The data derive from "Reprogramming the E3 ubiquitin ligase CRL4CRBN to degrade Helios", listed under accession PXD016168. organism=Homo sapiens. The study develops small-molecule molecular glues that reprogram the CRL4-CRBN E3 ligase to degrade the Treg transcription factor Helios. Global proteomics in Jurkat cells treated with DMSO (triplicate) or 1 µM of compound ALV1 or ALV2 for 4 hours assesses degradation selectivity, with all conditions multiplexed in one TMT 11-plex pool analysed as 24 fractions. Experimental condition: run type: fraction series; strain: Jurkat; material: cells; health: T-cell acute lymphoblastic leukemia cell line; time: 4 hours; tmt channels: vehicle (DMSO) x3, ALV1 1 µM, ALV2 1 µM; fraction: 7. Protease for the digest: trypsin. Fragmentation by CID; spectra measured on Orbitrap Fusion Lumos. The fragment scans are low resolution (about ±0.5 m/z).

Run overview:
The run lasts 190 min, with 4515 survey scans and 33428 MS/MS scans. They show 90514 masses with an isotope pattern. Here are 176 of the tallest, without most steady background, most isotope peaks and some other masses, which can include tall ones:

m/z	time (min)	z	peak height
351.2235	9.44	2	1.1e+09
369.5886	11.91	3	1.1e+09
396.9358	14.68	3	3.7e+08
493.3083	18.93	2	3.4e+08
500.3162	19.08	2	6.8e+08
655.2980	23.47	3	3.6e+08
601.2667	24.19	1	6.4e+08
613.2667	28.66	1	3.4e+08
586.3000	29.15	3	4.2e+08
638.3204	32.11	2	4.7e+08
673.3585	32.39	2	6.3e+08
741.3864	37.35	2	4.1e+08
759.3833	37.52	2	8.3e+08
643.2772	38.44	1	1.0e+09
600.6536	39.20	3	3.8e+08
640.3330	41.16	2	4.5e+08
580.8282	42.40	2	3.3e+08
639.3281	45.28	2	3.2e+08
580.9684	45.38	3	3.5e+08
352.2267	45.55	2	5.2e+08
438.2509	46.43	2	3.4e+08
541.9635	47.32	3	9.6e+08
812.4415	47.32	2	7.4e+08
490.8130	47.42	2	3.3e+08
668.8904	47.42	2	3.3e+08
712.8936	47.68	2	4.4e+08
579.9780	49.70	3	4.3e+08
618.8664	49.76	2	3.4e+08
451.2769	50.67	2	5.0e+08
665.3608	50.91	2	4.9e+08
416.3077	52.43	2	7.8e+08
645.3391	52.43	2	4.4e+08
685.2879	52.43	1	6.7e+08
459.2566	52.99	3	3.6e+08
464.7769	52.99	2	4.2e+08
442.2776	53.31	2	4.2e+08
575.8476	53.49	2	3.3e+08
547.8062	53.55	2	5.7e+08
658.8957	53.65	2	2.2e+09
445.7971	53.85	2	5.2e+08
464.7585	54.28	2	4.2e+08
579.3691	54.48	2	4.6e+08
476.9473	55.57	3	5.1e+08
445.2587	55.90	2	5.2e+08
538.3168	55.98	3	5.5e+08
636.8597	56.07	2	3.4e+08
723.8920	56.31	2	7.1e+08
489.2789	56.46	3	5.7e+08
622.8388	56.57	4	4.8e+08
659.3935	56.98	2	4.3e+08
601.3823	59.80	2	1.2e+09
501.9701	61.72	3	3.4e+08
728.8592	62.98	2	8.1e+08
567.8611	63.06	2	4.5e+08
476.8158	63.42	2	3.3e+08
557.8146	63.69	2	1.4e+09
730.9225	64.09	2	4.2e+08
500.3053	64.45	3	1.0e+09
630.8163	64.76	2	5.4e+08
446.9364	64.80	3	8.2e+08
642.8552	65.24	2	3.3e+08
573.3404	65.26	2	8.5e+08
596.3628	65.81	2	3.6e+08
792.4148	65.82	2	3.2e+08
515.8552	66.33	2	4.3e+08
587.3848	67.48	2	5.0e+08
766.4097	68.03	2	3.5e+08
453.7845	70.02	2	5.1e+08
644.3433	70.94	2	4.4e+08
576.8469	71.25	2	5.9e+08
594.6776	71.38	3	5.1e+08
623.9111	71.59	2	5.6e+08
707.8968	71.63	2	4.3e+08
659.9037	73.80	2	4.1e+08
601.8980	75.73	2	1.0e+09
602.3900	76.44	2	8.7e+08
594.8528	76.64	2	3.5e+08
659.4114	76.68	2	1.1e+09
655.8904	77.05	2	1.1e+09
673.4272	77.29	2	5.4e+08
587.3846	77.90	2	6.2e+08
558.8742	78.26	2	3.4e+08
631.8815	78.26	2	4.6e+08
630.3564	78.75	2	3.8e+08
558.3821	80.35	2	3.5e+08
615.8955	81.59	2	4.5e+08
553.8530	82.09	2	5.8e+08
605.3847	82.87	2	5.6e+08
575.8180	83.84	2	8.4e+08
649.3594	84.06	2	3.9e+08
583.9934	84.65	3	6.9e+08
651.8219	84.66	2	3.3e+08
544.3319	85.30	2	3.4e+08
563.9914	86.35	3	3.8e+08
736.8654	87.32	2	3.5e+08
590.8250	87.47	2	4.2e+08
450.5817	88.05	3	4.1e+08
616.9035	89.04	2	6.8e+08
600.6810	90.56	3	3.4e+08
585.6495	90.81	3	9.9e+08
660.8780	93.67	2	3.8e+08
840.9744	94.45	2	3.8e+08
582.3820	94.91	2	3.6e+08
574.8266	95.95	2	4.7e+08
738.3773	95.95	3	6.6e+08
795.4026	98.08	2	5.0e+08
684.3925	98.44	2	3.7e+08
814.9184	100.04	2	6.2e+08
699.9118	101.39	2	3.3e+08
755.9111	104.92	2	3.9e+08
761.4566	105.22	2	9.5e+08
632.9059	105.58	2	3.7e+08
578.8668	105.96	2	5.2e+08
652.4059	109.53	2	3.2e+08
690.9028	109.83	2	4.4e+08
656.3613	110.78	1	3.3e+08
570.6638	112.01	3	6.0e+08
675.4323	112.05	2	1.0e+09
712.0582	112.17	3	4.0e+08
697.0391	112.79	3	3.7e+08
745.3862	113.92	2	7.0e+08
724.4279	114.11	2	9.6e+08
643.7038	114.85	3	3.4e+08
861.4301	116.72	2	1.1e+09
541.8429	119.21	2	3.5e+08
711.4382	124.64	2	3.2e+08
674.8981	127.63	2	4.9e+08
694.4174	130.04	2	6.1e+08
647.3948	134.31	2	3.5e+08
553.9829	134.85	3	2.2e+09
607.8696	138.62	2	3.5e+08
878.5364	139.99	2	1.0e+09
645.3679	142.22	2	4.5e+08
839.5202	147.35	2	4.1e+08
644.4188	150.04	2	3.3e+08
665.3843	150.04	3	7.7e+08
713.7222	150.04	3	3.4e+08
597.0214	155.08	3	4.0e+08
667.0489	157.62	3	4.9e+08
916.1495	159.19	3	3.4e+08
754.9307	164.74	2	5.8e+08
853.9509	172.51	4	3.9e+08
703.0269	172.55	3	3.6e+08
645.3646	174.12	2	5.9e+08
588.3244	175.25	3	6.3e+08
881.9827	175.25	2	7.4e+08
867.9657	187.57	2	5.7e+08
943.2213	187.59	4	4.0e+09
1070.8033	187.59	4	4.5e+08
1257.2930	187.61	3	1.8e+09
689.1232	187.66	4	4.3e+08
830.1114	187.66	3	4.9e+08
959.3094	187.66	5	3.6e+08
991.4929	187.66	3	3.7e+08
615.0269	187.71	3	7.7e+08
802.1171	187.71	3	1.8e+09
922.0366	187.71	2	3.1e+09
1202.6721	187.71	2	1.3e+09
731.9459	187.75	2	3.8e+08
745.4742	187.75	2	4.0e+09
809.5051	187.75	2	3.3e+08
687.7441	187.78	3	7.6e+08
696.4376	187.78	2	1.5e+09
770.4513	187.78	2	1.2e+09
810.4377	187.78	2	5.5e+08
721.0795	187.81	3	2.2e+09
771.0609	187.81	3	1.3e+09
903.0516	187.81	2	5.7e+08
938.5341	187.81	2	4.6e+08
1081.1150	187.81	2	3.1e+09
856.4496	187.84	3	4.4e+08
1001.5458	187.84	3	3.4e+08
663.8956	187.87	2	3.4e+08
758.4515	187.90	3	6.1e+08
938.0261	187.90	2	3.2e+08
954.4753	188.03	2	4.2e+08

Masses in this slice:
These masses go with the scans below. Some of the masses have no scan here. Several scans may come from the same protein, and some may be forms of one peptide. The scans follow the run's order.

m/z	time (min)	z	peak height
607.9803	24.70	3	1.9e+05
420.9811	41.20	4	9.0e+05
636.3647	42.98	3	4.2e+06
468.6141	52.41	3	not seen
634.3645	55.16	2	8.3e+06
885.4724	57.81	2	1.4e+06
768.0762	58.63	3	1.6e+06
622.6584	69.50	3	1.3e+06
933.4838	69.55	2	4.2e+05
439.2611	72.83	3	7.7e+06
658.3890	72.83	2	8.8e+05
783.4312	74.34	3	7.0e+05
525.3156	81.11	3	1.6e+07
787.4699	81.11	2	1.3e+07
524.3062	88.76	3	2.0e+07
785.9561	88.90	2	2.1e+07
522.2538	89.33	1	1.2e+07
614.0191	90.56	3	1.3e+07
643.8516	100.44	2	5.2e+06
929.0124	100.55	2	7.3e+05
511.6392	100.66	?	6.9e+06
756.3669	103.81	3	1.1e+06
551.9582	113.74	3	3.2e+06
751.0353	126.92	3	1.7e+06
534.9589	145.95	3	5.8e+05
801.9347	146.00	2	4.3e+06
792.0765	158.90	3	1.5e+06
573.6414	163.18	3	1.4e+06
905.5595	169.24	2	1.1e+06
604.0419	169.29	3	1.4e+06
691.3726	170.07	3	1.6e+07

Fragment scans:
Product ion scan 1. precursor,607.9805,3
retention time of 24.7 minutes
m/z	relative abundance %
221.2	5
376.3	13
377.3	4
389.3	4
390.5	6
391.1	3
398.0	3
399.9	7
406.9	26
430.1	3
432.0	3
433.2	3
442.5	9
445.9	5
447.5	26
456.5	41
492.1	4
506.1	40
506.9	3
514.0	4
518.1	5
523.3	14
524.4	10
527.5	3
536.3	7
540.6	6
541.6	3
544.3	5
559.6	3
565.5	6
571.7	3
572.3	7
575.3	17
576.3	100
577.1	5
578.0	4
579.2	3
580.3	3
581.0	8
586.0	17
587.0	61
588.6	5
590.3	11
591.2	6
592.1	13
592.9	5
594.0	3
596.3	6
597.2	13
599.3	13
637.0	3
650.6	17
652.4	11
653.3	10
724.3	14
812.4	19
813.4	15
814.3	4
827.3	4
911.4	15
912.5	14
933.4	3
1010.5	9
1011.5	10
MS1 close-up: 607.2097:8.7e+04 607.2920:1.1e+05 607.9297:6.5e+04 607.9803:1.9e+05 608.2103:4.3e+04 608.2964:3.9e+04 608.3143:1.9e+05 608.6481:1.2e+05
Peak annotations:
376.3: y1 +K[TMT6plex]
523.3: y2 +M[Oxidation]
652.4: y3 +E
812.4: y4 +C[Carbamidomethyl]
406.9: y4++
596.3: b3 +[TMT6plex]-HQT
1010.5: b7
506.1: b7++
586.0: b8++ +C[Carbamidomethyl]
650.6: b9++ +E
724.3: b10++ +M[Oxidation]
456.5: b6++ or y5++
911.4: y5 or b6
377.3: y1 iso1
Call: [TMT6plex]-HQTDSIVC[Carbamidomethyl]EM[Oxidation]K[TMT6plex]
Conf.: 99%
Next best: none found

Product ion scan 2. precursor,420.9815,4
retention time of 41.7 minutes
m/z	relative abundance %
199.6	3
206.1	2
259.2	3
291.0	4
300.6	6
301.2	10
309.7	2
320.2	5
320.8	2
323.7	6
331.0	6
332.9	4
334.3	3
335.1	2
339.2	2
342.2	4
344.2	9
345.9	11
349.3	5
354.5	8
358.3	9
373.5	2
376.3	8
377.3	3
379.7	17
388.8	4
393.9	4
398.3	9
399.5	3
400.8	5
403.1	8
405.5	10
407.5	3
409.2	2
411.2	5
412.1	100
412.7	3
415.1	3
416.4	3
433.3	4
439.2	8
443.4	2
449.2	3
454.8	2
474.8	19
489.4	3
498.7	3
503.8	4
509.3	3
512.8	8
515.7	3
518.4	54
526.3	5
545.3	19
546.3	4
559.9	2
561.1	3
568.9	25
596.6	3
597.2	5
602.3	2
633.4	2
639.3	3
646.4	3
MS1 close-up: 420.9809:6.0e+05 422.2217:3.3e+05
Peak annotations:
411.2: y3 +HVR
526.3: y4 +D
639.3: y5 +L
439.2: y7++ +TH
474.8: y8++ +A
518.4: y9++ +S
345.9: y9+++
568.9: y10++ +T
301.2: b1 +[TMT6plex]-A
398.3: b2 +P
545.3: b3 +F
646.4: b4 +T
403.1: b6++ +SA
379.7: y6-H2O++ or y10+++
546.3: b3 iso1
Call: [TMT6plex]-APFTSATHLDHVR
Conf.: 99%
Next best: none found

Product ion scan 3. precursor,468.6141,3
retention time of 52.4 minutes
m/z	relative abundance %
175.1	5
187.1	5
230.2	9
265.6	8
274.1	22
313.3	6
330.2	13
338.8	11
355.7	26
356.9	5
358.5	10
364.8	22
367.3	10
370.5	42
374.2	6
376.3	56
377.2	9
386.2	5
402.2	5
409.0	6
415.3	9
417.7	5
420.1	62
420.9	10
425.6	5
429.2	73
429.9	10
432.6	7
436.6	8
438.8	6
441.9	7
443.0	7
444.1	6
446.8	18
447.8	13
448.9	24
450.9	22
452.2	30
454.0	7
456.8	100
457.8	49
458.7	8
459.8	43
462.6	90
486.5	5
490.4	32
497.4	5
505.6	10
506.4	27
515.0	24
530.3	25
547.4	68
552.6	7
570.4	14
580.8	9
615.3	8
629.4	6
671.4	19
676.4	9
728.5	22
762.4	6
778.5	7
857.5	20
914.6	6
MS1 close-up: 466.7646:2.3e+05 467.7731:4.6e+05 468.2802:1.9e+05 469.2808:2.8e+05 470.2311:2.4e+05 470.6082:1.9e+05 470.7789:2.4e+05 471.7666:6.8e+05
Peak annotations:
376.3: y1 +K[TMT6plex]
490.4: y2 +N
547.4: y3 +G
274.1: y3++
676.4: y4 +E
338.8: y4++
367.3: y5++ +G
417.7: y6++ +T
570.4: b3 +[TMT6plex]-LLN
671.4: b4 +T
728.5: b5 +G
364.8: b5++
857.5: b6 +E
429.2: b6++
914.6: b7 +G
515.0: b8++ +N
530.3: y3-NH3
355.7: b5-H2O++
448.9: b7-H2O++
462.6: parent-H2O+++
377.2: y1 iso1
Call: [TMT6plex]-LLNTGEGNK[TMT6plex]
Conf.: 99%
Next best: none found

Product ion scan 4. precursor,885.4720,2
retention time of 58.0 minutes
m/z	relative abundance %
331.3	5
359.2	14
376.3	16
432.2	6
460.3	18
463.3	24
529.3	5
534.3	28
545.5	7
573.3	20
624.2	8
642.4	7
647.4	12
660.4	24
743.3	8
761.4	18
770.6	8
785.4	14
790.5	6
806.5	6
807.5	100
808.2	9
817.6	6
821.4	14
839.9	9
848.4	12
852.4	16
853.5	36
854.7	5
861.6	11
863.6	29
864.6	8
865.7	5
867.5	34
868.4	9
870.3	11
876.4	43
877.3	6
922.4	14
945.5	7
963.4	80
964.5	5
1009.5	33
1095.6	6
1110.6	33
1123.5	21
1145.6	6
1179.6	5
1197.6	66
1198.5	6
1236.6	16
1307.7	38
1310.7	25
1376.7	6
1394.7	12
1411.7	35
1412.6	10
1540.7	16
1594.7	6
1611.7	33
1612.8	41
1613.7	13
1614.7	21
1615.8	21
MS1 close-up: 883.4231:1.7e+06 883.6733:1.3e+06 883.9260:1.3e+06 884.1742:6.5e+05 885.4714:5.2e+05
Peak annotations:
376.3: y1 +K[TMT6plex]
463.3: y2 +S
534.3: y3 +A
647.4: y4 +L
807.5: y5 +C[Carbamidomethyl]
922.4: y6 +D
1009.5: y7 +S
1110.6: y8 +T
1197.6: y9 +S
1310.7: y10 +L
1411.7: y11 +T
359.2: b1 +[TMT6plex]-E
460.3: b2 +T
573.3: b3 +L
660.4: b4 +S
761.4: b5 +T
848.4: b6 +S
963.4: b7 +D
1123.5: b8 +C[Carbamidomethyl]
1236.6: b9 +L
1307.7: b10 +A
1394.7: b11 +S
790.5: y5-NH3
1179.6: y9-H2O
642.4: b4-H2O
743.3: b5-H2O
945.5: b7-H2O
1376.7: b11-H2O
331.3: a1
432.2: a2
545.5: a3
1095.6: a8
876.4: parent-H2O++
964.5: b7 iso1
1198.5: y9 iso1
1412.6: y11 iso1
Call: [TMT6plex]-ETLSTSDC[Carbamidomethyl]LASK[TMT6plex]
Conf.: 99%
Next best: none found

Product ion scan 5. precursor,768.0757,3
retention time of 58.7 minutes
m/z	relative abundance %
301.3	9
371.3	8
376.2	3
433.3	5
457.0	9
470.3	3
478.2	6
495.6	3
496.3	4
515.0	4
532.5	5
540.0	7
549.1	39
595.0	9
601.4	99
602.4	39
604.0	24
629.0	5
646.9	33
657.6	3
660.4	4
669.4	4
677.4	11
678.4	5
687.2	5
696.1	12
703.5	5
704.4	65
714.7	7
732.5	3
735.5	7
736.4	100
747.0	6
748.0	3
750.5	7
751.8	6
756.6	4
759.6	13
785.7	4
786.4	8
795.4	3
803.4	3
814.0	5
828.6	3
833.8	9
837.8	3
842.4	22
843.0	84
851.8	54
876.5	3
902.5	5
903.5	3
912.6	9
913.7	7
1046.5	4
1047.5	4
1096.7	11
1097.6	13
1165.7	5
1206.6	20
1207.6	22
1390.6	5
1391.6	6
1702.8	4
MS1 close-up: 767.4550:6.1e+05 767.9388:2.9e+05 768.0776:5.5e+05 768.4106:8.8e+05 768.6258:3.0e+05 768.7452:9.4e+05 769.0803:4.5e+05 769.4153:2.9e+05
Peak annotations:
376.2: y1 +K[TMT6plex]
433.3: y2 +G
601.4: y4 +PA
912.6: y7 +PTI
457.0: y7++
1096.7: y9 +PS
549.1: y9++
629.0: y10++ +C[Carbamidomethyl]
657.6: y11++ +G
677.4: b5
902.5: b7 +PQ
1046.5: b9 +SG
1206.6: b10 +C[Carbamidomethyl]
604.0: b10++
1390.6: b12 +PS
696.1: b12++
851.8: b15++ +PTI
540.0: y9-H2O++
595.0: b10-H2O++
735.5: b13-H2O++
842.4: b15-H2O++
301.3: a1 or y4++
602.4: y4 iso1
678.4: b5 iso1
903.5: b7 iso1
913.7: y7 iso1
Call: [TMT6plex]-VSSSSPQSGC[Carbamidomethyl]PSPTIPAGK[TMT6plex]
Conf.: 99%
Next best: none found

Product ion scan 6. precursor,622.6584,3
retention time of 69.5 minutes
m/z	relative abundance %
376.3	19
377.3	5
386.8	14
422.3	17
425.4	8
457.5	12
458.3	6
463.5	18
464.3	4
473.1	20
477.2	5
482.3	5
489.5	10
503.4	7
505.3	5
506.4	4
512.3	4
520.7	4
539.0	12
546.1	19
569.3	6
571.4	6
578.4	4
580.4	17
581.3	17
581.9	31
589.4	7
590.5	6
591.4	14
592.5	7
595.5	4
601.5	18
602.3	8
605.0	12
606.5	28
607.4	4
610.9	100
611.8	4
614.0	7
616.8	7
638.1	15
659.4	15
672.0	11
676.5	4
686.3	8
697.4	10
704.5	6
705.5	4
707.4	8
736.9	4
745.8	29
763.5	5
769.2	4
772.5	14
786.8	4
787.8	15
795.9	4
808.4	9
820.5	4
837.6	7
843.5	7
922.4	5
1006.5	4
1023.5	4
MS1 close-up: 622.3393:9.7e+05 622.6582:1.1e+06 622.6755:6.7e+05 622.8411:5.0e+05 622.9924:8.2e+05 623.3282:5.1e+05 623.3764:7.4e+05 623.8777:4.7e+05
Peak annotations:
477.2: y4
707.4: y6 +TE
808.4: y7 +T
922.4: y8 +N
1023.5: y9 +T
512.3: y9++
659.4: b5
772.5: b6 +I
843.5: b7 +A
422.3: b7++
473.1: b8++ +T
580.4: b10++ +NT
795.9: b14++
539.0: y10-H2O++
Call: [TMT6plex]-GMGALIATNTTENSTR
Conf.: 99%
Next best: none found

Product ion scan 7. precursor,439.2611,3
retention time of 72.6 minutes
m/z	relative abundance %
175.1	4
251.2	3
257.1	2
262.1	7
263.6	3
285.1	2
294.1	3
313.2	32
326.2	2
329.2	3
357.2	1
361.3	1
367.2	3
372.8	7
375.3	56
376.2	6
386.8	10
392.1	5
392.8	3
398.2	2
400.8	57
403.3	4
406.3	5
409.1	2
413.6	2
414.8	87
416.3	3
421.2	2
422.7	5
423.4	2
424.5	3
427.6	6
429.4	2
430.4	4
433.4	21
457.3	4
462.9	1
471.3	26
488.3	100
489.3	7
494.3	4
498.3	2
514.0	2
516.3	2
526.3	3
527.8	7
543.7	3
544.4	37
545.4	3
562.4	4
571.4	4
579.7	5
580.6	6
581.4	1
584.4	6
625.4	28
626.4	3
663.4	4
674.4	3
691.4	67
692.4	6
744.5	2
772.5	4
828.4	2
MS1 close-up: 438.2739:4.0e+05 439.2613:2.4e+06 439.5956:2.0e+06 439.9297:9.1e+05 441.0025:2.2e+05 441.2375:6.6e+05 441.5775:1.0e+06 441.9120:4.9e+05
Peak annotations:
175.1: y1 +R
262.1: y2 +S
375.3: y3 +L
488.3: y4 +L
625.4: y5 +H
313.2: y5++
772.5: y6 +F
386.8: y6++
494.3: y8++ +SQ
329.2: b1 +[TMT6plex]-V
416.3: b2 +S
544.4: b3 +Q
691.4: b4 +F
828.4: b5 +H
414.8: b5++
527.8: b7++ +LL
571.4: b8++ +S
398.2: b2-H2O
526.3: b3-H2O
471.3: b6++ or y4-NH3
433.4: parent-H2O+++
376.2: y3 iso1
489.3: y4 iso1
545.4: b3 iso1
626.4: y5 iso1
692.4: b4 iso1
Call: [TMT6plex]-VSQFHLLSR
Conf.: 99%
Next best: none found

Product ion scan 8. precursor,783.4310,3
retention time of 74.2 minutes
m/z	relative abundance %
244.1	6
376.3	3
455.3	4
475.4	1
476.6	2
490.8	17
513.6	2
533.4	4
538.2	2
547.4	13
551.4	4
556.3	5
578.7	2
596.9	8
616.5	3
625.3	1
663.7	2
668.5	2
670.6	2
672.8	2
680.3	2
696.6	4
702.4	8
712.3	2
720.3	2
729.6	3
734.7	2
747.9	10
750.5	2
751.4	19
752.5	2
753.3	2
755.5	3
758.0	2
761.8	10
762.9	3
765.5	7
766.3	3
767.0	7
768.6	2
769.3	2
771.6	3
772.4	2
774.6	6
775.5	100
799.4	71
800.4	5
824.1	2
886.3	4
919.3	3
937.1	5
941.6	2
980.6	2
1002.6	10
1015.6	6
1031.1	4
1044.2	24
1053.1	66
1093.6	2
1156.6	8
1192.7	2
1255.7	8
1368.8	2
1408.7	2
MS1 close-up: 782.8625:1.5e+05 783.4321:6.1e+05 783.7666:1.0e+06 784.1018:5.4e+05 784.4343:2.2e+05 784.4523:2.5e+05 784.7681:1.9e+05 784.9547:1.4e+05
Peak annotations:
244.1: y2 +PQ
702.4: y6
799.4: y7 +P
1156.6: y8 +K[TMT6plex]
1255.7: y9 +V
1368.8: y10 +I
455.3: b6++
490.8: b7++ +A
1093.6: b8 +I
547.4: b8++
1192.7: b9 +V
596.9: b9++
775.5: b10++ +K[TMT6plex]
937.1: b13++ +PPE
1002.6: b14++ +M
1053.1: b15++ +T
1044.2: b15-H2O++
800.4: y7 iso1
Call: [TMT6plex]-INHSNNAIVK[TMT6plex]PPEMTPQ
Conf.: 99%
Next best: none found

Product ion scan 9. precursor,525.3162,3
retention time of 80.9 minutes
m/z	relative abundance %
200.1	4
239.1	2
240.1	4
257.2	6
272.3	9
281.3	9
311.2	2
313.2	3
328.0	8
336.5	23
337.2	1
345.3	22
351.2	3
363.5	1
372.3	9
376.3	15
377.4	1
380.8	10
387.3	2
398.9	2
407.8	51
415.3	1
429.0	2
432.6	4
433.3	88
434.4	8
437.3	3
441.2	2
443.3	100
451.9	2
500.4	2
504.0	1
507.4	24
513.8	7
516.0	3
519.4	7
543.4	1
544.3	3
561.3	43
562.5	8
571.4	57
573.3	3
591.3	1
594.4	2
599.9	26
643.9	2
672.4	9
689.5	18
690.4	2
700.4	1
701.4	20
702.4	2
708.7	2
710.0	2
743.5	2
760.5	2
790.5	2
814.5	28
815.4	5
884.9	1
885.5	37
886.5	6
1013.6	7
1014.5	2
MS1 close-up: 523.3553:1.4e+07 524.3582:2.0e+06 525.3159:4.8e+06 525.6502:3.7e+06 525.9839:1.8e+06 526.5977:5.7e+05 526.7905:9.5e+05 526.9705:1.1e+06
Peak annotations:
376.3: y1 +K[TMT6plex]
433.3: y2 +G
561.3: y3 +Q
281.3: y3++
689.5: y4 +Q
345.3: y4++
760.5: y5 +A
380.8: y5++
437.3: y6++ +L
573.3: b3 +[TMT6plex]-TLE
701.4: b4 +Q
814.5: b5 +L
407.8: b5++
885.5: b6 +A
443.3: b6++
1013.6: b7 +Q
507.4: b7++
571.4: b8++ +Q
599.9: b9++ +G
544.3: y3-NH3
672.4: y4-NH3
743.5: y5-NH3
398.9: b5-H2O++
519.4: parent-H2O+++
377.4: y1 iso1
562.5: y3 iso1
690.4: y4 iso1
702.4: b4 iso1
815.4: b5 iso1
886.5: b6 iso1
1014.5: b7 iso1
Call: [TMT6plex]-TLEQLAQQGK[TMT6plex]
Conf.: 99%
Next best: none found

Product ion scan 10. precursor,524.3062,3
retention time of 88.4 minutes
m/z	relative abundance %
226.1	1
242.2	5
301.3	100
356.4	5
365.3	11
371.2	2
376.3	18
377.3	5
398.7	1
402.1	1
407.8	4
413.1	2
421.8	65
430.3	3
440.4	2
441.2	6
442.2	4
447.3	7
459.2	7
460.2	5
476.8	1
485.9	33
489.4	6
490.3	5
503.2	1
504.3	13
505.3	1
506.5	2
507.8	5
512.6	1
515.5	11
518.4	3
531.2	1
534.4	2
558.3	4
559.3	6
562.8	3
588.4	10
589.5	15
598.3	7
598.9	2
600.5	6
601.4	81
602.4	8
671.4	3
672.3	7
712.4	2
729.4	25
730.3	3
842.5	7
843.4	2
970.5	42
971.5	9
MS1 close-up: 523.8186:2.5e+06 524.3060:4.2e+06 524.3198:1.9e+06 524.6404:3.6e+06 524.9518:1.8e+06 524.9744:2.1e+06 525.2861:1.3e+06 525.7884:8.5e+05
Peak annotations:
376.3: y1 +K[TMT6plex]
447.3: y2 +A
504.3: y3 +G
601.4: y4 +P
301.3: y4++
365.3: y5++ +Q
440.4: b2 +[TMT6plex]-PL
970.5: b6
485.9: b6++
562.8: b8++ +PG
598.3: b9++ +A
430.3: y2-NH3
589.5: b9-H2O++
421.8: y6++ or b5++
729.4: b4 or y5
377.3: y1 iso1
505.3: y3 iso1
602.4: y4 iso1
Call: [TMT6plex]-PLC[Carbamidomethyl]ELQPGAK[TMT6plex]
Conf.: 99%
Next best: none found

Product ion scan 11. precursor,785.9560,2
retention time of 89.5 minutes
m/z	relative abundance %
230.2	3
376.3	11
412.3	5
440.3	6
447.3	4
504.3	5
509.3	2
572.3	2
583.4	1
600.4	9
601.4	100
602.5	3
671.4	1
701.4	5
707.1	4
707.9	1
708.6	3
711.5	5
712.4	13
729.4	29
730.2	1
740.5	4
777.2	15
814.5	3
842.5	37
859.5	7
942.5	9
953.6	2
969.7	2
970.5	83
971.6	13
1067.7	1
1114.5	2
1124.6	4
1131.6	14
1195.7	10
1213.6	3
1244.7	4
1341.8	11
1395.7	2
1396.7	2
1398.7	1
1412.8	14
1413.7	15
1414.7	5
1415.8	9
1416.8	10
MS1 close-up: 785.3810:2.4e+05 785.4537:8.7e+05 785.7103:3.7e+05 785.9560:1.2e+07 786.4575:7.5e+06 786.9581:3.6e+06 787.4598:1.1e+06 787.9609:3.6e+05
Same neutral mass as scan 10, in a different charge state. Shared peaks include that scan's b2, b6, y1, y2, y3 and y4.
Peak annotations:
376.3: y1 +K[TMT6plex]
447.3: y2 +A
504.3: y3 +G
601.4: y4 +P
842.5: y6 +LQ
971.6: y7 +E
1131.6: y8 +C[Carbamidomethyl]
1244.7: y9 +L
440.3: b2 +[TMT6plex]-PL
600.4: b3 +C[Carbamidomethyl]
970.5: b6 +ELQ
1067.7: b7 +P
1124.6: b8 +G
1195.7: b9 +A
583.4: y4-H2O
712.4: y5-NH3
412.3: a2
572.3: a3
701.4: a4
814.5: a5
942.5: a6
729.4: b4 or y5
777.2: parent-H2O++
602.5: y4 iso1
Call: [TMT6plex]-PLC[Carbamidomethyl]ELQPGAK[TMT6plex]
Conf.: 99%
Next best: none found

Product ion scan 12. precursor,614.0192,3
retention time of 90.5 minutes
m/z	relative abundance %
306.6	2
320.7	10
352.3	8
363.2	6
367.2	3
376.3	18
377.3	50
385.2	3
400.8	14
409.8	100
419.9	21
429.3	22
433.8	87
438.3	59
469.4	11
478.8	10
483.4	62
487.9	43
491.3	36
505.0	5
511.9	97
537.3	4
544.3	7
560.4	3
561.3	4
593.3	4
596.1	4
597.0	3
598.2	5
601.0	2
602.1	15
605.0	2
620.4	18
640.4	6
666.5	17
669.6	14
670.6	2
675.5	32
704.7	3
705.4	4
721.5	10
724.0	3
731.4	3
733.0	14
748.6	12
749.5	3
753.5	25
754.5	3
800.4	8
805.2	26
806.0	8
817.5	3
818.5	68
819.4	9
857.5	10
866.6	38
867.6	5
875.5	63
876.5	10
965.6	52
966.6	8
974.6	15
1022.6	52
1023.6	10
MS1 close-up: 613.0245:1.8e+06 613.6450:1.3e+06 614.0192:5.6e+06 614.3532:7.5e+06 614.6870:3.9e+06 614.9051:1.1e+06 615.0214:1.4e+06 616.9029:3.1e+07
Peak annotations:
376.3: y1 +K[TMT6plex]
491.3: y2 +D
620.4: y3 +E
721.5: y4 +T
818.5: y5 +P
409.8: y5++
875.5: y6 +G
438.3: y6++
974.6: y7 +V
487.9: y7++
544.3: y8++ +I
601.0: y9++ +L
367.2: b1 +[TMT6plex]-H
640.4: b3 +C[Carbamidomethyl]L
320.7: b3++
753.5: b4 +L
377.3: b4++
866.6: b5 +I
433.8: b5++
965.6: b6 +V
483.4: b6++
1022.6: b7 +G
511.9: b7++
560.4: b8++ +P
675.5: b10++ +TE
733.0: b11++ +D
800.4: y5-H2O
857.5: y6-H2O
429.3: y6-H2O++
478.8: y7-H2O++
602.1: b9-H2O++
666.5: b10-H2O++
754.5: b4 iso1
819.4: y5 iso1
867.6: b5 iso1
876.5: y6 iso1
966.6: b6 iso1
1023.6: b7 iso1
Call: [TMT6plex]-HC[Carbamidomethyl]LLIVGPTEDK[TMT6plex]
Conf.: 99%
Next best: none found

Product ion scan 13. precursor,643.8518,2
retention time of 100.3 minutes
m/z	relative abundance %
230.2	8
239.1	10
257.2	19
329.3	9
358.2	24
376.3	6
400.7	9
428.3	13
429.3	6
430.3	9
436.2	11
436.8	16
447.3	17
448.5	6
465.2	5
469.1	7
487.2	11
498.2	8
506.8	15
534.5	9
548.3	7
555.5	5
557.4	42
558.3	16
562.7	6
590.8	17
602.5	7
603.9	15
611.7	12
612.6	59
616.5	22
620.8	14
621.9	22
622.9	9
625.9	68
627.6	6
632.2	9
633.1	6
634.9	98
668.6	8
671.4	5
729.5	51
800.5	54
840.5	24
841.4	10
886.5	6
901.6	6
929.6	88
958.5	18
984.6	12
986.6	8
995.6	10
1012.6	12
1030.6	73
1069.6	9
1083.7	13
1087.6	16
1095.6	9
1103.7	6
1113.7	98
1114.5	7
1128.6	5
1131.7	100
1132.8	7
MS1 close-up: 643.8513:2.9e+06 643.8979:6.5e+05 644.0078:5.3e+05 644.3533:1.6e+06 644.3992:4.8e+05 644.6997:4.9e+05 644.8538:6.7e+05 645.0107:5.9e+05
Peak annotations:
257.2: y2 +TH
358.2: y3 +T
487.2: y4 +E
558.3: y5 +A
671.4: y6 +L
958.5: y8 +TW
329.3: b1 +[TMT6plex]-V
430.3: b2 +T
616.5: b3 +W
729.5: b4 +L
800.5: b5 +A
929.6: b6 +E
1030.6: b7 +T
1131.7: b8 +T
239.1: y2-H2O
469.1: y4-H2O
1012.6: b7-H2O
1113.7: b8-H2O
901.6: a6
1103.7: a8
634.9: parent-H2O++
1114.5: b8-H2O iso1
1132.8: b8 iso1
Call: [TMT6plex]-VTWLAETTH
Conf.: 99%
Next best: none found

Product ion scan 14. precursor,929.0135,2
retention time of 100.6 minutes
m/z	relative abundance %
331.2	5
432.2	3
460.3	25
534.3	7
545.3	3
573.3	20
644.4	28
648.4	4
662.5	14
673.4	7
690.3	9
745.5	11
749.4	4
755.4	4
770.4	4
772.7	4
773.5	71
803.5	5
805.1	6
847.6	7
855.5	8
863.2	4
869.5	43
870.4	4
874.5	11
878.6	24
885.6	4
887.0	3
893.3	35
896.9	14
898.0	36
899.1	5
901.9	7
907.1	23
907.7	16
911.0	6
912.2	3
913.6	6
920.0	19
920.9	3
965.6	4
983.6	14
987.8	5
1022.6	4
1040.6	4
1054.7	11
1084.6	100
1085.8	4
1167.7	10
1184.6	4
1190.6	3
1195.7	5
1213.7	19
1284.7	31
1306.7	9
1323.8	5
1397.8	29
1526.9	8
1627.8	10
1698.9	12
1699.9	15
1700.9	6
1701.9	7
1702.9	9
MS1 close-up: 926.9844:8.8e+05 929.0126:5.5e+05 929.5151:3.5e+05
Peak annotations:
534.3: y5
690.3: y6 +R
803.5: y7 +I
874.5: y8 +A
1084.6: y10 +PI
1213.7: y11 +E
1284.7: y12 +A
1397.8: y13 +L
1526.9: y14 +E
331.2: b1 +[TMT6plex]-T
460.3: b2 +E
573.3: b3 +L
644.4: b4 +A
773.5: b5 +E
983.6: b7 +PI
1054.7: b8 +A
1167.7: b9 +I
1323.8: b10 +R
662.5: b10++
805.1: b13++ +PTS
869.5: b14++ +E
673.4: y6-NH3
1195.7: y11-H2O
755.4: b5-H2O
965.6: b7-H2O
1306.7: b10-NH3
432.2: a2
545.3: a3
745.5: a5
920.0: parent-H2O++
1085.8: y10 iso1
Call: [TMT6plex]-TELAEPIAIRPTSET
Conf.: 99%
Next best: none found

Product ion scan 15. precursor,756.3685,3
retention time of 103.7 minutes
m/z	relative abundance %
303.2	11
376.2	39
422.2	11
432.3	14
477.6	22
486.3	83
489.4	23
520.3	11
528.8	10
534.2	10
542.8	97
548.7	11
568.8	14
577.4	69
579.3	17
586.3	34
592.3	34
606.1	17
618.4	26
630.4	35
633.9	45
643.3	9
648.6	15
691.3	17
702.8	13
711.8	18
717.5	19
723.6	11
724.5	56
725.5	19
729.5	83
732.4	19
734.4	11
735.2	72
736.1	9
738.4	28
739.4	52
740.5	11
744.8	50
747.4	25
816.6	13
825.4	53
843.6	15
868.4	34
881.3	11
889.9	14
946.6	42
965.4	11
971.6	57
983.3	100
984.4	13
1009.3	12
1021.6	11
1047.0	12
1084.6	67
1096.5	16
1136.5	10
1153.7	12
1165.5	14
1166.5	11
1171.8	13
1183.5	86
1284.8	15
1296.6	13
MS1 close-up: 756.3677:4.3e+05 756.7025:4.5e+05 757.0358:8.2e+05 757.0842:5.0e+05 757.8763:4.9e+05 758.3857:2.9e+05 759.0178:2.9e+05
Peak annotations:
303.2: y2 +QR
432.3: y3 +E
579.3: y4 +M[Oxidation]
739.4: y5 +C[Carbamidomethyl]
868.4: y6 +E
983.3: y7 +D
1096.5: y8 +L
548.7: y8++
1183.5: y9 +S
592.3: y9++
1296.6: y10 +I
630.4: b4
729.5: b5 +V
843.6: b6 +N
971.6: b7 +Q
1084.6: b8 +I
542.8: b8++
1171.8: b9 +S
586.3: b9++
1284.8: b10 +L
1047.0: b16++
965.4: y7-H2O
1165.5: y9-H2O
1153.7: b9-H2O
577.4: b9-H2O++
633.9: b10-H2O++
740.5: y5 iso1
984.4: y7 iso1
1166.5: y9-H2O iso1
Call: [TMT6plex]-ISEAVNQISLDEC[Carbamidomethyl]M[Oxidation]EQR
Conf.: 99%
Next best: none found

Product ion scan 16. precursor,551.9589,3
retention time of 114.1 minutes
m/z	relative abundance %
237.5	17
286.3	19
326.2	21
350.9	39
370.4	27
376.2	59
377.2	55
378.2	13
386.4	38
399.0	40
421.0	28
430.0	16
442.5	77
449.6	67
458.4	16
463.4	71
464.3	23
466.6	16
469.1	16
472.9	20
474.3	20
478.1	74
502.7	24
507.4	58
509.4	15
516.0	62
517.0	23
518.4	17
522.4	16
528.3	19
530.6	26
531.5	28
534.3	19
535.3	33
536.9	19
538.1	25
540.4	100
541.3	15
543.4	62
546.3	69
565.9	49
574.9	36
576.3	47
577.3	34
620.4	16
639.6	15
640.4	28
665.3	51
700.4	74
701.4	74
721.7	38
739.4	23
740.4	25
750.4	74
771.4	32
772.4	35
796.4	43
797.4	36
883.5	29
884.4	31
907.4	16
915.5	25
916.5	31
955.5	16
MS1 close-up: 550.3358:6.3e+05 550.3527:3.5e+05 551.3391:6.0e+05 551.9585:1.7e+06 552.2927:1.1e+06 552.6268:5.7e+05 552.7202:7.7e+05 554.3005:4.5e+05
Peak annotations:
326.2: y3 +IGH
463.4: y4 +H
576.3: y5 +L
739.4: y6 +Y
370.4: y6++
796.4: y7 +G
399.0: y7++
883.5: y8 +S
442.5: y8++
478.1: y9++ +A
639.6: y12++ +PPE
474.3: b2 +[TMT6plex]-FP
700.4: b4 +PE
771.4: b5 +A
430.0: b6++ +S
915.5: b7 +G
458.4: b7++
665.3: b10++ +YLH
721.7: b11++ +I
543.4: a3
546.3: parent-H2O+++
464.3: y4 iso1
Call: [TMT6plex]-FPPEASGYLHIGH
Conf.: 99%
Next best: none found

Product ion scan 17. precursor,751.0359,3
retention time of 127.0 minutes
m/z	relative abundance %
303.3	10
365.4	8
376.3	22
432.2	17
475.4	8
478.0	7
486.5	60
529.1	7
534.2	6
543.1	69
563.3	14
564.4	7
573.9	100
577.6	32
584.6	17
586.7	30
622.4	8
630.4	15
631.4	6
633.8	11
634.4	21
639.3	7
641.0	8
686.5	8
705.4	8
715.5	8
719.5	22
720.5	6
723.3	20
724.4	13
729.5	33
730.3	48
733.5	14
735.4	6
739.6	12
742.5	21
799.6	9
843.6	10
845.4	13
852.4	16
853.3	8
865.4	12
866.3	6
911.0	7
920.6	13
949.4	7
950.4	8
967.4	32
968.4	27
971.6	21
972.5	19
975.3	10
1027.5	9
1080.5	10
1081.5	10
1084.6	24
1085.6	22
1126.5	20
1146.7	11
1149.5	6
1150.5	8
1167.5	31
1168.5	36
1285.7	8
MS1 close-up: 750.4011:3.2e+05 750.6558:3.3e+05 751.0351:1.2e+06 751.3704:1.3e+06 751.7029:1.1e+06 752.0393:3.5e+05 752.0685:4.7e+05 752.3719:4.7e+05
Compared with scan 15, the neutral mass is about 16.00 Da lighter. The peaks in common include scan 15's b5, b6, b7, b8, b8++, b9++, y2 and y3. Moved by the same mass: scan 15's y4 to 563.3, y5 to 723.3, y6 to 852.4, y7 to 967.4, y8 to 1080.5.
Peak annotations:
303.3: y2 +QR
432.2: y3 +E
563.3: y4 +M
723.3: y5 +C[Carbamidomethyl]
852.4: y6 +E
967.4: y7 +D
1080.5: y8 +L
1167.5: y9 +S
584.6: y9++
641.0: y10++ +I
630.4: b4
729.5: b5 +V
365.4: b5++
843.6: b6 +N
971.6: b7 +Q
486.5: b7++
1084.6: b8 +I
543.1: b8++
586.7: b9++ +S
949.4: y7-H2O
950.4: y7-NH3
1149.5: y9-H2O
577.6: b9-H2O++
631.4: b4 iso1
853.3: y6 iso1
Call: [TMT6plex]-ISEAVNQISLDEC[Carbamidomethyl]MEQR
Conf.: 99%
Next best: none found

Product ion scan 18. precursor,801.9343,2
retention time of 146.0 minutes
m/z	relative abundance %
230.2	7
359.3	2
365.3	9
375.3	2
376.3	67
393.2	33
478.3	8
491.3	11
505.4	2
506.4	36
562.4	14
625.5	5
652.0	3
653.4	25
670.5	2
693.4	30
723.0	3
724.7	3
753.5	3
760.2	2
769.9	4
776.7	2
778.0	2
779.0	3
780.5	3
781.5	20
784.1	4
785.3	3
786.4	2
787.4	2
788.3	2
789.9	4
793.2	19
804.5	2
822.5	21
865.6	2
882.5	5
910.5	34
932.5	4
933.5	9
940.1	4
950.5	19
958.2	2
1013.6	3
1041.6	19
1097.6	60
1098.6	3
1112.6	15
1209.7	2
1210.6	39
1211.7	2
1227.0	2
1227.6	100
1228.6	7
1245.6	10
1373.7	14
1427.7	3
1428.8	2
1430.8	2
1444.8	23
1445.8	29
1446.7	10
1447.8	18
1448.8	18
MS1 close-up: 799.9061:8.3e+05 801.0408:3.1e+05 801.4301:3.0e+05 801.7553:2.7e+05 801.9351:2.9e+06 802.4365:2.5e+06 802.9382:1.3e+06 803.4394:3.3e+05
Peak annotations:
376.3: y1 +K[TMT6plex]
491.3: y2 +D
562.4: y3 +A
693.4: y4 +M
822.5: y5 +E
950.5: y6 +Q
1097.6: y7 +F
1210.6: y8 +I
393.2: b1 +[TMT6plex]-Y
506.4: b2 +I
653.4: b3 +F
781.5: b4 +Q
910.5: b5 +E
1041.6: b6 +M
1112.6: b7 +A
1227.6: b8 +D
359.3: y1-NH3
804.5: y5-H2O
932.5: y6-H2O
933.5: y6-NH3
1209.7: b8-H2O
365.3: a1
478.3: a2
625.5: a3
753.5: a4
882.5: a5
1013.6: a6
793.2: parent-H2O++
1098.6: y7 iso1
1211.7: y8 iso1
1228.6: b8 iso1
Call: [TMT6plex]-YIFQEMADK[TMT6plex]
Conf.: 99%
Next best: none found

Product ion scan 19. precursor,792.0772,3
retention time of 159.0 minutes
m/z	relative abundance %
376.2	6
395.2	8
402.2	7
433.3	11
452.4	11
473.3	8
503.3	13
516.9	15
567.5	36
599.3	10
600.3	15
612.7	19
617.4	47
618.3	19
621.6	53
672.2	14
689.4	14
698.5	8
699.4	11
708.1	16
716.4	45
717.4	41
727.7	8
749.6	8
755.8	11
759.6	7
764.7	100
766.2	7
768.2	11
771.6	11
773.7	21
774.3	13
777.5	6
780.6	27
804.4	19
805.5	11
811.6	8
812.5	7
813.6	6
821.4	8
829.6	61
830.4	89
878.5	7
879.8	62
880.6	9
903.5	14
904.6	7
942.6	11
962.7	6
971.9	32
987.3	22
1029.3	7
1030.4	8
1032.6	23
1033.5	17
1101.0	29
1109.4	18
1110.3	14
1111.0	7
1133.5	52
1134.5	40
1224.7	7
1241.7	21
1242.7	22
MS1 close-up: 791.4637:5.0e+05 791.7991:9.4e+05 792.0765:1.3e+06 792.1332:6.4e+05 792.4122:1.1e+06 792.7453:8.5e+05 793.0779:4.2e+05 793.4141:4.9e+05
Peak annotations:
402.2: y3 +NLR
503.3: y4 +T
617.4: y5 +N
716.4: y6 +V
829.6: y7 +L
942.6: y8 +I
1241.7: y11 +PDS
621.6: y11++
672.2: y12++ +T
689.4: b4
804.4: b5 +D
903.5: b6 +V
452.4: b6++
1032.6: b7 +E
516.9: b7++
1133.5: b8 +T
567.5: b8++
773.7: b12++
879.8: b14++ +LV
987.3: b16++ +NT
599.3: y5-H2O
600.3: y5-NH3
698.5: y6-H2O
699.4: y6-NH3
811.6: y7-H2O
1224.7: y11-NH3
708.1: b11-H2O++
764.7: b12-H2O++
433.3: a2
618.3: y5 iso1
805.5: b5 iso1
904.6: b6 iso1
1033.5: b7 iso1
1134.5: b8 iso1
Call: [TMT6plex]-C[Carbamidomethyl]ADIDVETPDSILVNTNLR
Conf.: 99%
Next best: none found

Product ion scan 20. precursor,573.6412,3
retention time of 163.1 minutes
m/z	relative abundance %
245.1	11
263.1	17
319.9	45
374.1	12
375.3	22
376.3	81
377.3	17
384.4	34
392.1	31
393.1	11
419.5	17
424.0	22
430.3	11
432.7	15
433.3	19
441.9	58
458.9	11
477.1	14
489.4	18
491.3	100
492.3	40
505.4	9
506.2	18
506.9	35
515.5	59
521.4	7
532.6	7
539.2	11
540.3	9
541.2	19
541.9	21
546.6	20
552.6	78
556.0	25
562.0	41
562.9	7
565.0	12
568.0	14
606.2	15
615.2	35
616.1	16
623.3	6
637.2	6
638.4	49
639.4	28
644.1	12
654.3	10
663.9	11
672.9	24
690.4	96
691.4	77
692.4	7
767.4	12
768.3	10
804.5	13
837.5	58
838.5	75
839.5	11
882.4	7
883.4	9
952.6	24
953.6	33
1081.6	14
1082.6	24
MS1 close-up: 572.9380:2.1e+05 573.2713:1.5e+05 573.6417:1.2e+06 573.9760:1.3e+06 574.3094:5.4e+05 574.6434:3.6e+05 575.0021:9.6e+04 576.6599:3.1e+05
Peak annotations:
376.3: y1 +K[TMT6plex]
491.3: y2 +D
638.4: y3 +M[Oxidation]
319.9: y3++
767.4: y4 +E
384.4: y4++
882.4: y5 +D
441.9: y5++
515.5: y6++ +F
430.3: b2 +[TMT6plex]-SI
690.4: b4 +FI
837.5: b5 +F
419.5: b5++
952.6: b6 +D
477.1: b6++
1081.6: b7 +E
615.2: b8++ +M[Oxidation]
532.6: b7-H2O++
568.0: parent-H2O+++
377.3: y1 iso1
492.3: y2 iso1
Call: [TMT6plex]-SIFIFDEM[Oxidation]DK[TMT6plex]
Conf.: 85%
Next best: [TMT6plex]-SLFLFDEM[Oxidation]DK[TMT6plex] (15%)
The sequence fits with Ile and with Leu.

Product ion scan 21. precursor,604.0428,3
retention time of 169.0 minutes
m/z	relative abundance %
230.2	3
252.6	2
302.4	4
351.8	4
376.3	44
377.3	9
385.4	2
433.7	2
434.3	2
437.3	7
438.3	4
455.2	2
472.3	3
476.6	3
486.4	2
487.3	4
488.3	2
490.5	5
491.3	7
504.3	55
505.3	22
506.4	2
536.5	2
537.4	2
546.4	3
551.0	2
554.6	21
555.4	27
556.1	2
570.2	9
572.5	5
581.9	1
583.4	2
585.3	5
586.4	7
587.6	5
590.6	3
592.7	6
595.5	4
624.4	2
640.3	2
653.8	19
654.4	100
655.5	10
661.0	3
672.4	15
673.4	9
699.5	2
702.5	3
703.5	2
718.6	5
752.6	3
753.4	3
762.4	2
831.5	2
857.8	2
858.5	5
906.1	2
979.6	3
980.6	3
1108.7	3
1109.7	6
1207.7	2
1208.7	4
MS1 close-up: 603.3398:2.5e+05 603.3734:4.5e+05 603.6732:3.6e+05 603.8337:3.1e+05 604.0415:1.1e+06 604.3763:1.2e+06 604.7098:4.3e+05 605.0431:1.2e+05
Peak annotations:
376.3: y1 +K[TMT6plex]
504.3: y2 +Q
302.4: y3++ +V
702.5: y4 +V
351.8: y4++
570.2: y8++
472.3: b2 +[TMT6plex]-IE
672.4: b4 +LS
979.6: b7 +PPI
490.5: b7++
1108.7: b8 +E
554.6: b8++
653.8: b10++ +VV
486.4: y2-H2O
487.3: y2-NH3
586.4: y3-NH3
377.3: y1 iso1
488.3: y2-NH3 iso1
505.3: y2 iso1
Call: [TMT6plex]-IELSPPIEVVQK[TMT6plex]
Conf.: 99%
Next best: none found

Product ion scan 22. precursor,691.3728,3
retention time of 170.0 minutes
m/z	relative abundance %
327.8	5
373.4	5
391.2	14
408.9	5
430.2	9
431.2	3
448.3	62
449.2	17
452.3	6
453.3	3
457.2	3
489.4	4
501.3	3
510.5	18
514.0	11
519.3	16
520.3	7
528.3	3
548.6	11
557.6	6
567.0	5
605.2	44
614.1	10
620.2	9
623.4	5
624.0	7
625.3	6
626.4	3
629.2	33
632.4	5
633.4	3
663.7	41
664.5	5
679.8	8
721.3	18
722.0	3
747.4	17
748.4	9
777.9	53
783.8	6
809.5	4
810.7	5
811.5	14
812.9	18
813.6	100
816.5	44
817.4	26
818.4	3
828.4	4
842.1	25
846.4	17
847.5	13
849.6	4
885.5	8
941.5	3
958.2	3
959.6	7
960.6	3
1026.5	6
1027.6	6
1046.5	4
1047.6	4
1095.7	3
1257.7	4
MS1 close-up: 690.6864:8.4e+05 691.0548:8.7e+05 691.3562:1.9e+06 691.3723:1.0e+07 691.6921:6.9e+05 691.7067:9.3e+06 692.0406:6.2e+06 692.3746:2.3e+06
Peak annotations:
391.2: y3 +SER
448.3: y4 +G
519.3: y5 +A
632.4: y6 +L
747.4: y7 +D
846.4: y8 +V
959.6: y9 +L
1046.5: y10 +S
629.2: y12++ +PL
528.3: b3 +[TMT6plex]-GLQ
816.5: b6 +C[Carbamidomethyl]GA
1026.5: b8 +PL
514.0: b8++
614.1: b10++ +SL
663.7: b11++ +V
721.3: b12++ +D
812.9: b14++ +LA
430.2: y4-H2O
501.3: y5-H2O
1095.7: b9-H2O
548.6: b9-H2O++
605.2: b10-H2O++
449.2: y4 iso1
520.3: y5 iso1
748.4: y7 iso1
817.4: b6 iso1
960.6: y9 iso1
Call: [TMT6plex]-GLQC[Carbamidomethyl]GAPLSLVDLAGSER
Conf.: 99%
Next best: none found

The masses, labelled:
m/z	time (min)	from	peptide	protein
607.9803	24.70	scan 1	[TMT6plex]-HQTDSIVC[Carbamidomethyl]EM[Oxidation]K[TMT6plex]	REST
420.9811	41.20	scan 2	[TMT6plex]-APFTSATHLDHVR	ARFGEF2
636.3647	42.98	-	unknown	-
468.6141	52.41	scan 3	[TMT6plex]-LLNTGEGNK[TMT6plex]	REST
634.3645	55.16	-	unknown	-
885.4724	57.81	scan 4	[TMT6plex]-ETLSTSDC[Carbamidomethyl]LASK[TMT6plex]	ASXL2
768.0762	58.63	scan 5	[TMT6plex]-VSSSSPQSGC[Carbamidomethyl]PSPTIPAGK[TMT6plex]	ASXL2
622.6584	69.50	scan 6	[TMT6plex]-GMGALIATNTTENSTR	ASXL2
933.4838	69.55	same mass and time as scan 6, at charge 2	[TMT6plex]-GMGALIATNTTENSTR	ASXL2
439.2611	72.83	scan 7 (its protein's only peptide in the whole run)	[TMT6plex]-VSQFHLLSR	LCMT2 (rests on one peptide)
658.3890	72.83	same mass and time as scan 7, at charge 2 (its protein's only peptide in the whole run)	[TMT6plex]-VSQFHLLSR	LCMT2 (rests on one peptide)
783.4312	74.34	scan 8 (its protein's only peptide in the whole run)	[TMT6plex]-INHSNNAIVK[TMT6plex]PPEMTPQ	SREK1 (or a close relative) (rests on one peptide)
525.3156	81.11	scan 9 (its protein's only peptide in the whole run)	[TMT6plex]-TLEQLAQQGK[TMT6plex]	PSMC3IP (rests on one peptide)
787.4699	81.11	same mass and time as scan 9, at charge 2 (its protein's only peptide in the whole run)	[TMT6plex]-TLEQLAQQGK[TMT6plex]	PSMC3IP (rests on one peptide)
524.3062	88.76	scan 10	[TMT6plex]-PLC[Carbamidomethyl]ELQPGAK[TMT6plex]	EPRS1
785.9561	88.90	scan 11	[TMT6plex]-PLC[Carbamidomethyl]ELQPGAK[TMT6plex]	EPRS1
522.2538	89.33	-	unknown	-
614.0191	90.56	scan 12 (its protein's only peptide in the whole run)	[TMT6plex]-HC[Carbamidomethyl]LLIVGPTEDK[TMT6plex]	RIC8B (rests on one peptide)
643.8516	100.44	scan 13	[TMT6plex]-VTWLAETTH	EPRS1
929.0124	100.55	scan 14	[TMT6plex]-TELAEPIAIRPTSET	EPRS1
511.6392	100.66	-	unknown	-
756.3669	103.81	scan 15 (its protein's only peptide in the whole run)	[TMT6plex]-ISEAVNQISLDEC[Carbamidomethyl]M[Oxidation]EQR	DHX57 (rests on one peptide)
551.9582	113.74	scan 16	[TMT6plex]-FPPEASGYLHIGH	EPRS1
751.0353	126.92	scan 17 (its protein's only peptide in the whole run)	[TMT6plex]-ISEAVNQISLDEC[Carbamidomethyl]MEQR	DHX57 (rests on one peptide)
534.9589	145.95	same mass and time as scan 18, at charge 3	[TMT6plex]-YIFQEMADK[TMT6plex]	COPE
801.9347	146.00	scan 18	[TMT6plex]-YIFQEMADK[TMT6plex]	COPE
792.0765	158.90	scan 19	[TMT6plex]-C[Carbamidomethyl]ADIDVETPDSILVNTNLR	ASXL2
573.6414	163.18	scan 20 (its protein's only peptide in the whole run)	[TMT6plex]-SIFIFDEM[Oxidation]DK[TMT6plex]	TOR1A (or a close relative) (rests on one peptide)
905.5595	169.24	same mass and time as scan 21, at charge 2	[TMT6plex]-IELSPPIEVVQK[TMT6plex]	REST
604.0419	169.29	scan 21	[TMT6plex]-IELSPPIEVVQK[TMT6plex]	REST
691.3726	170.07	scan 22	[TMT6plex]-GLQC[Carbamidomethyl]GAPLSLVDLAGSER	KIFC1

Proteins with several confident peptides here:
- Scans 1, 3 and 21: 3 peptides of RE1-silencing transcription factor (REST, Q13127). These scans cover residues 763-774, 882-890 and 938-948 of its 1097 residues.
- Scans 4, 5, 6 and 19: 4 peptides of Putative Polycomb group protein ASXL2 (ASXL2, Q76L83). These scans cover residues 135-153, 266-284, 989-1004 and 1218-1229 of its 1435 residues.
- Scans 10, 11, 13, 14 and 16: 4 peptides of Bifunctional glutamate/proline--tRNA ligase (EPRS1, P07814). These scans cover residues 202-214, 607-615, 1110-1124 and 1485-1494 of its 1512 residues.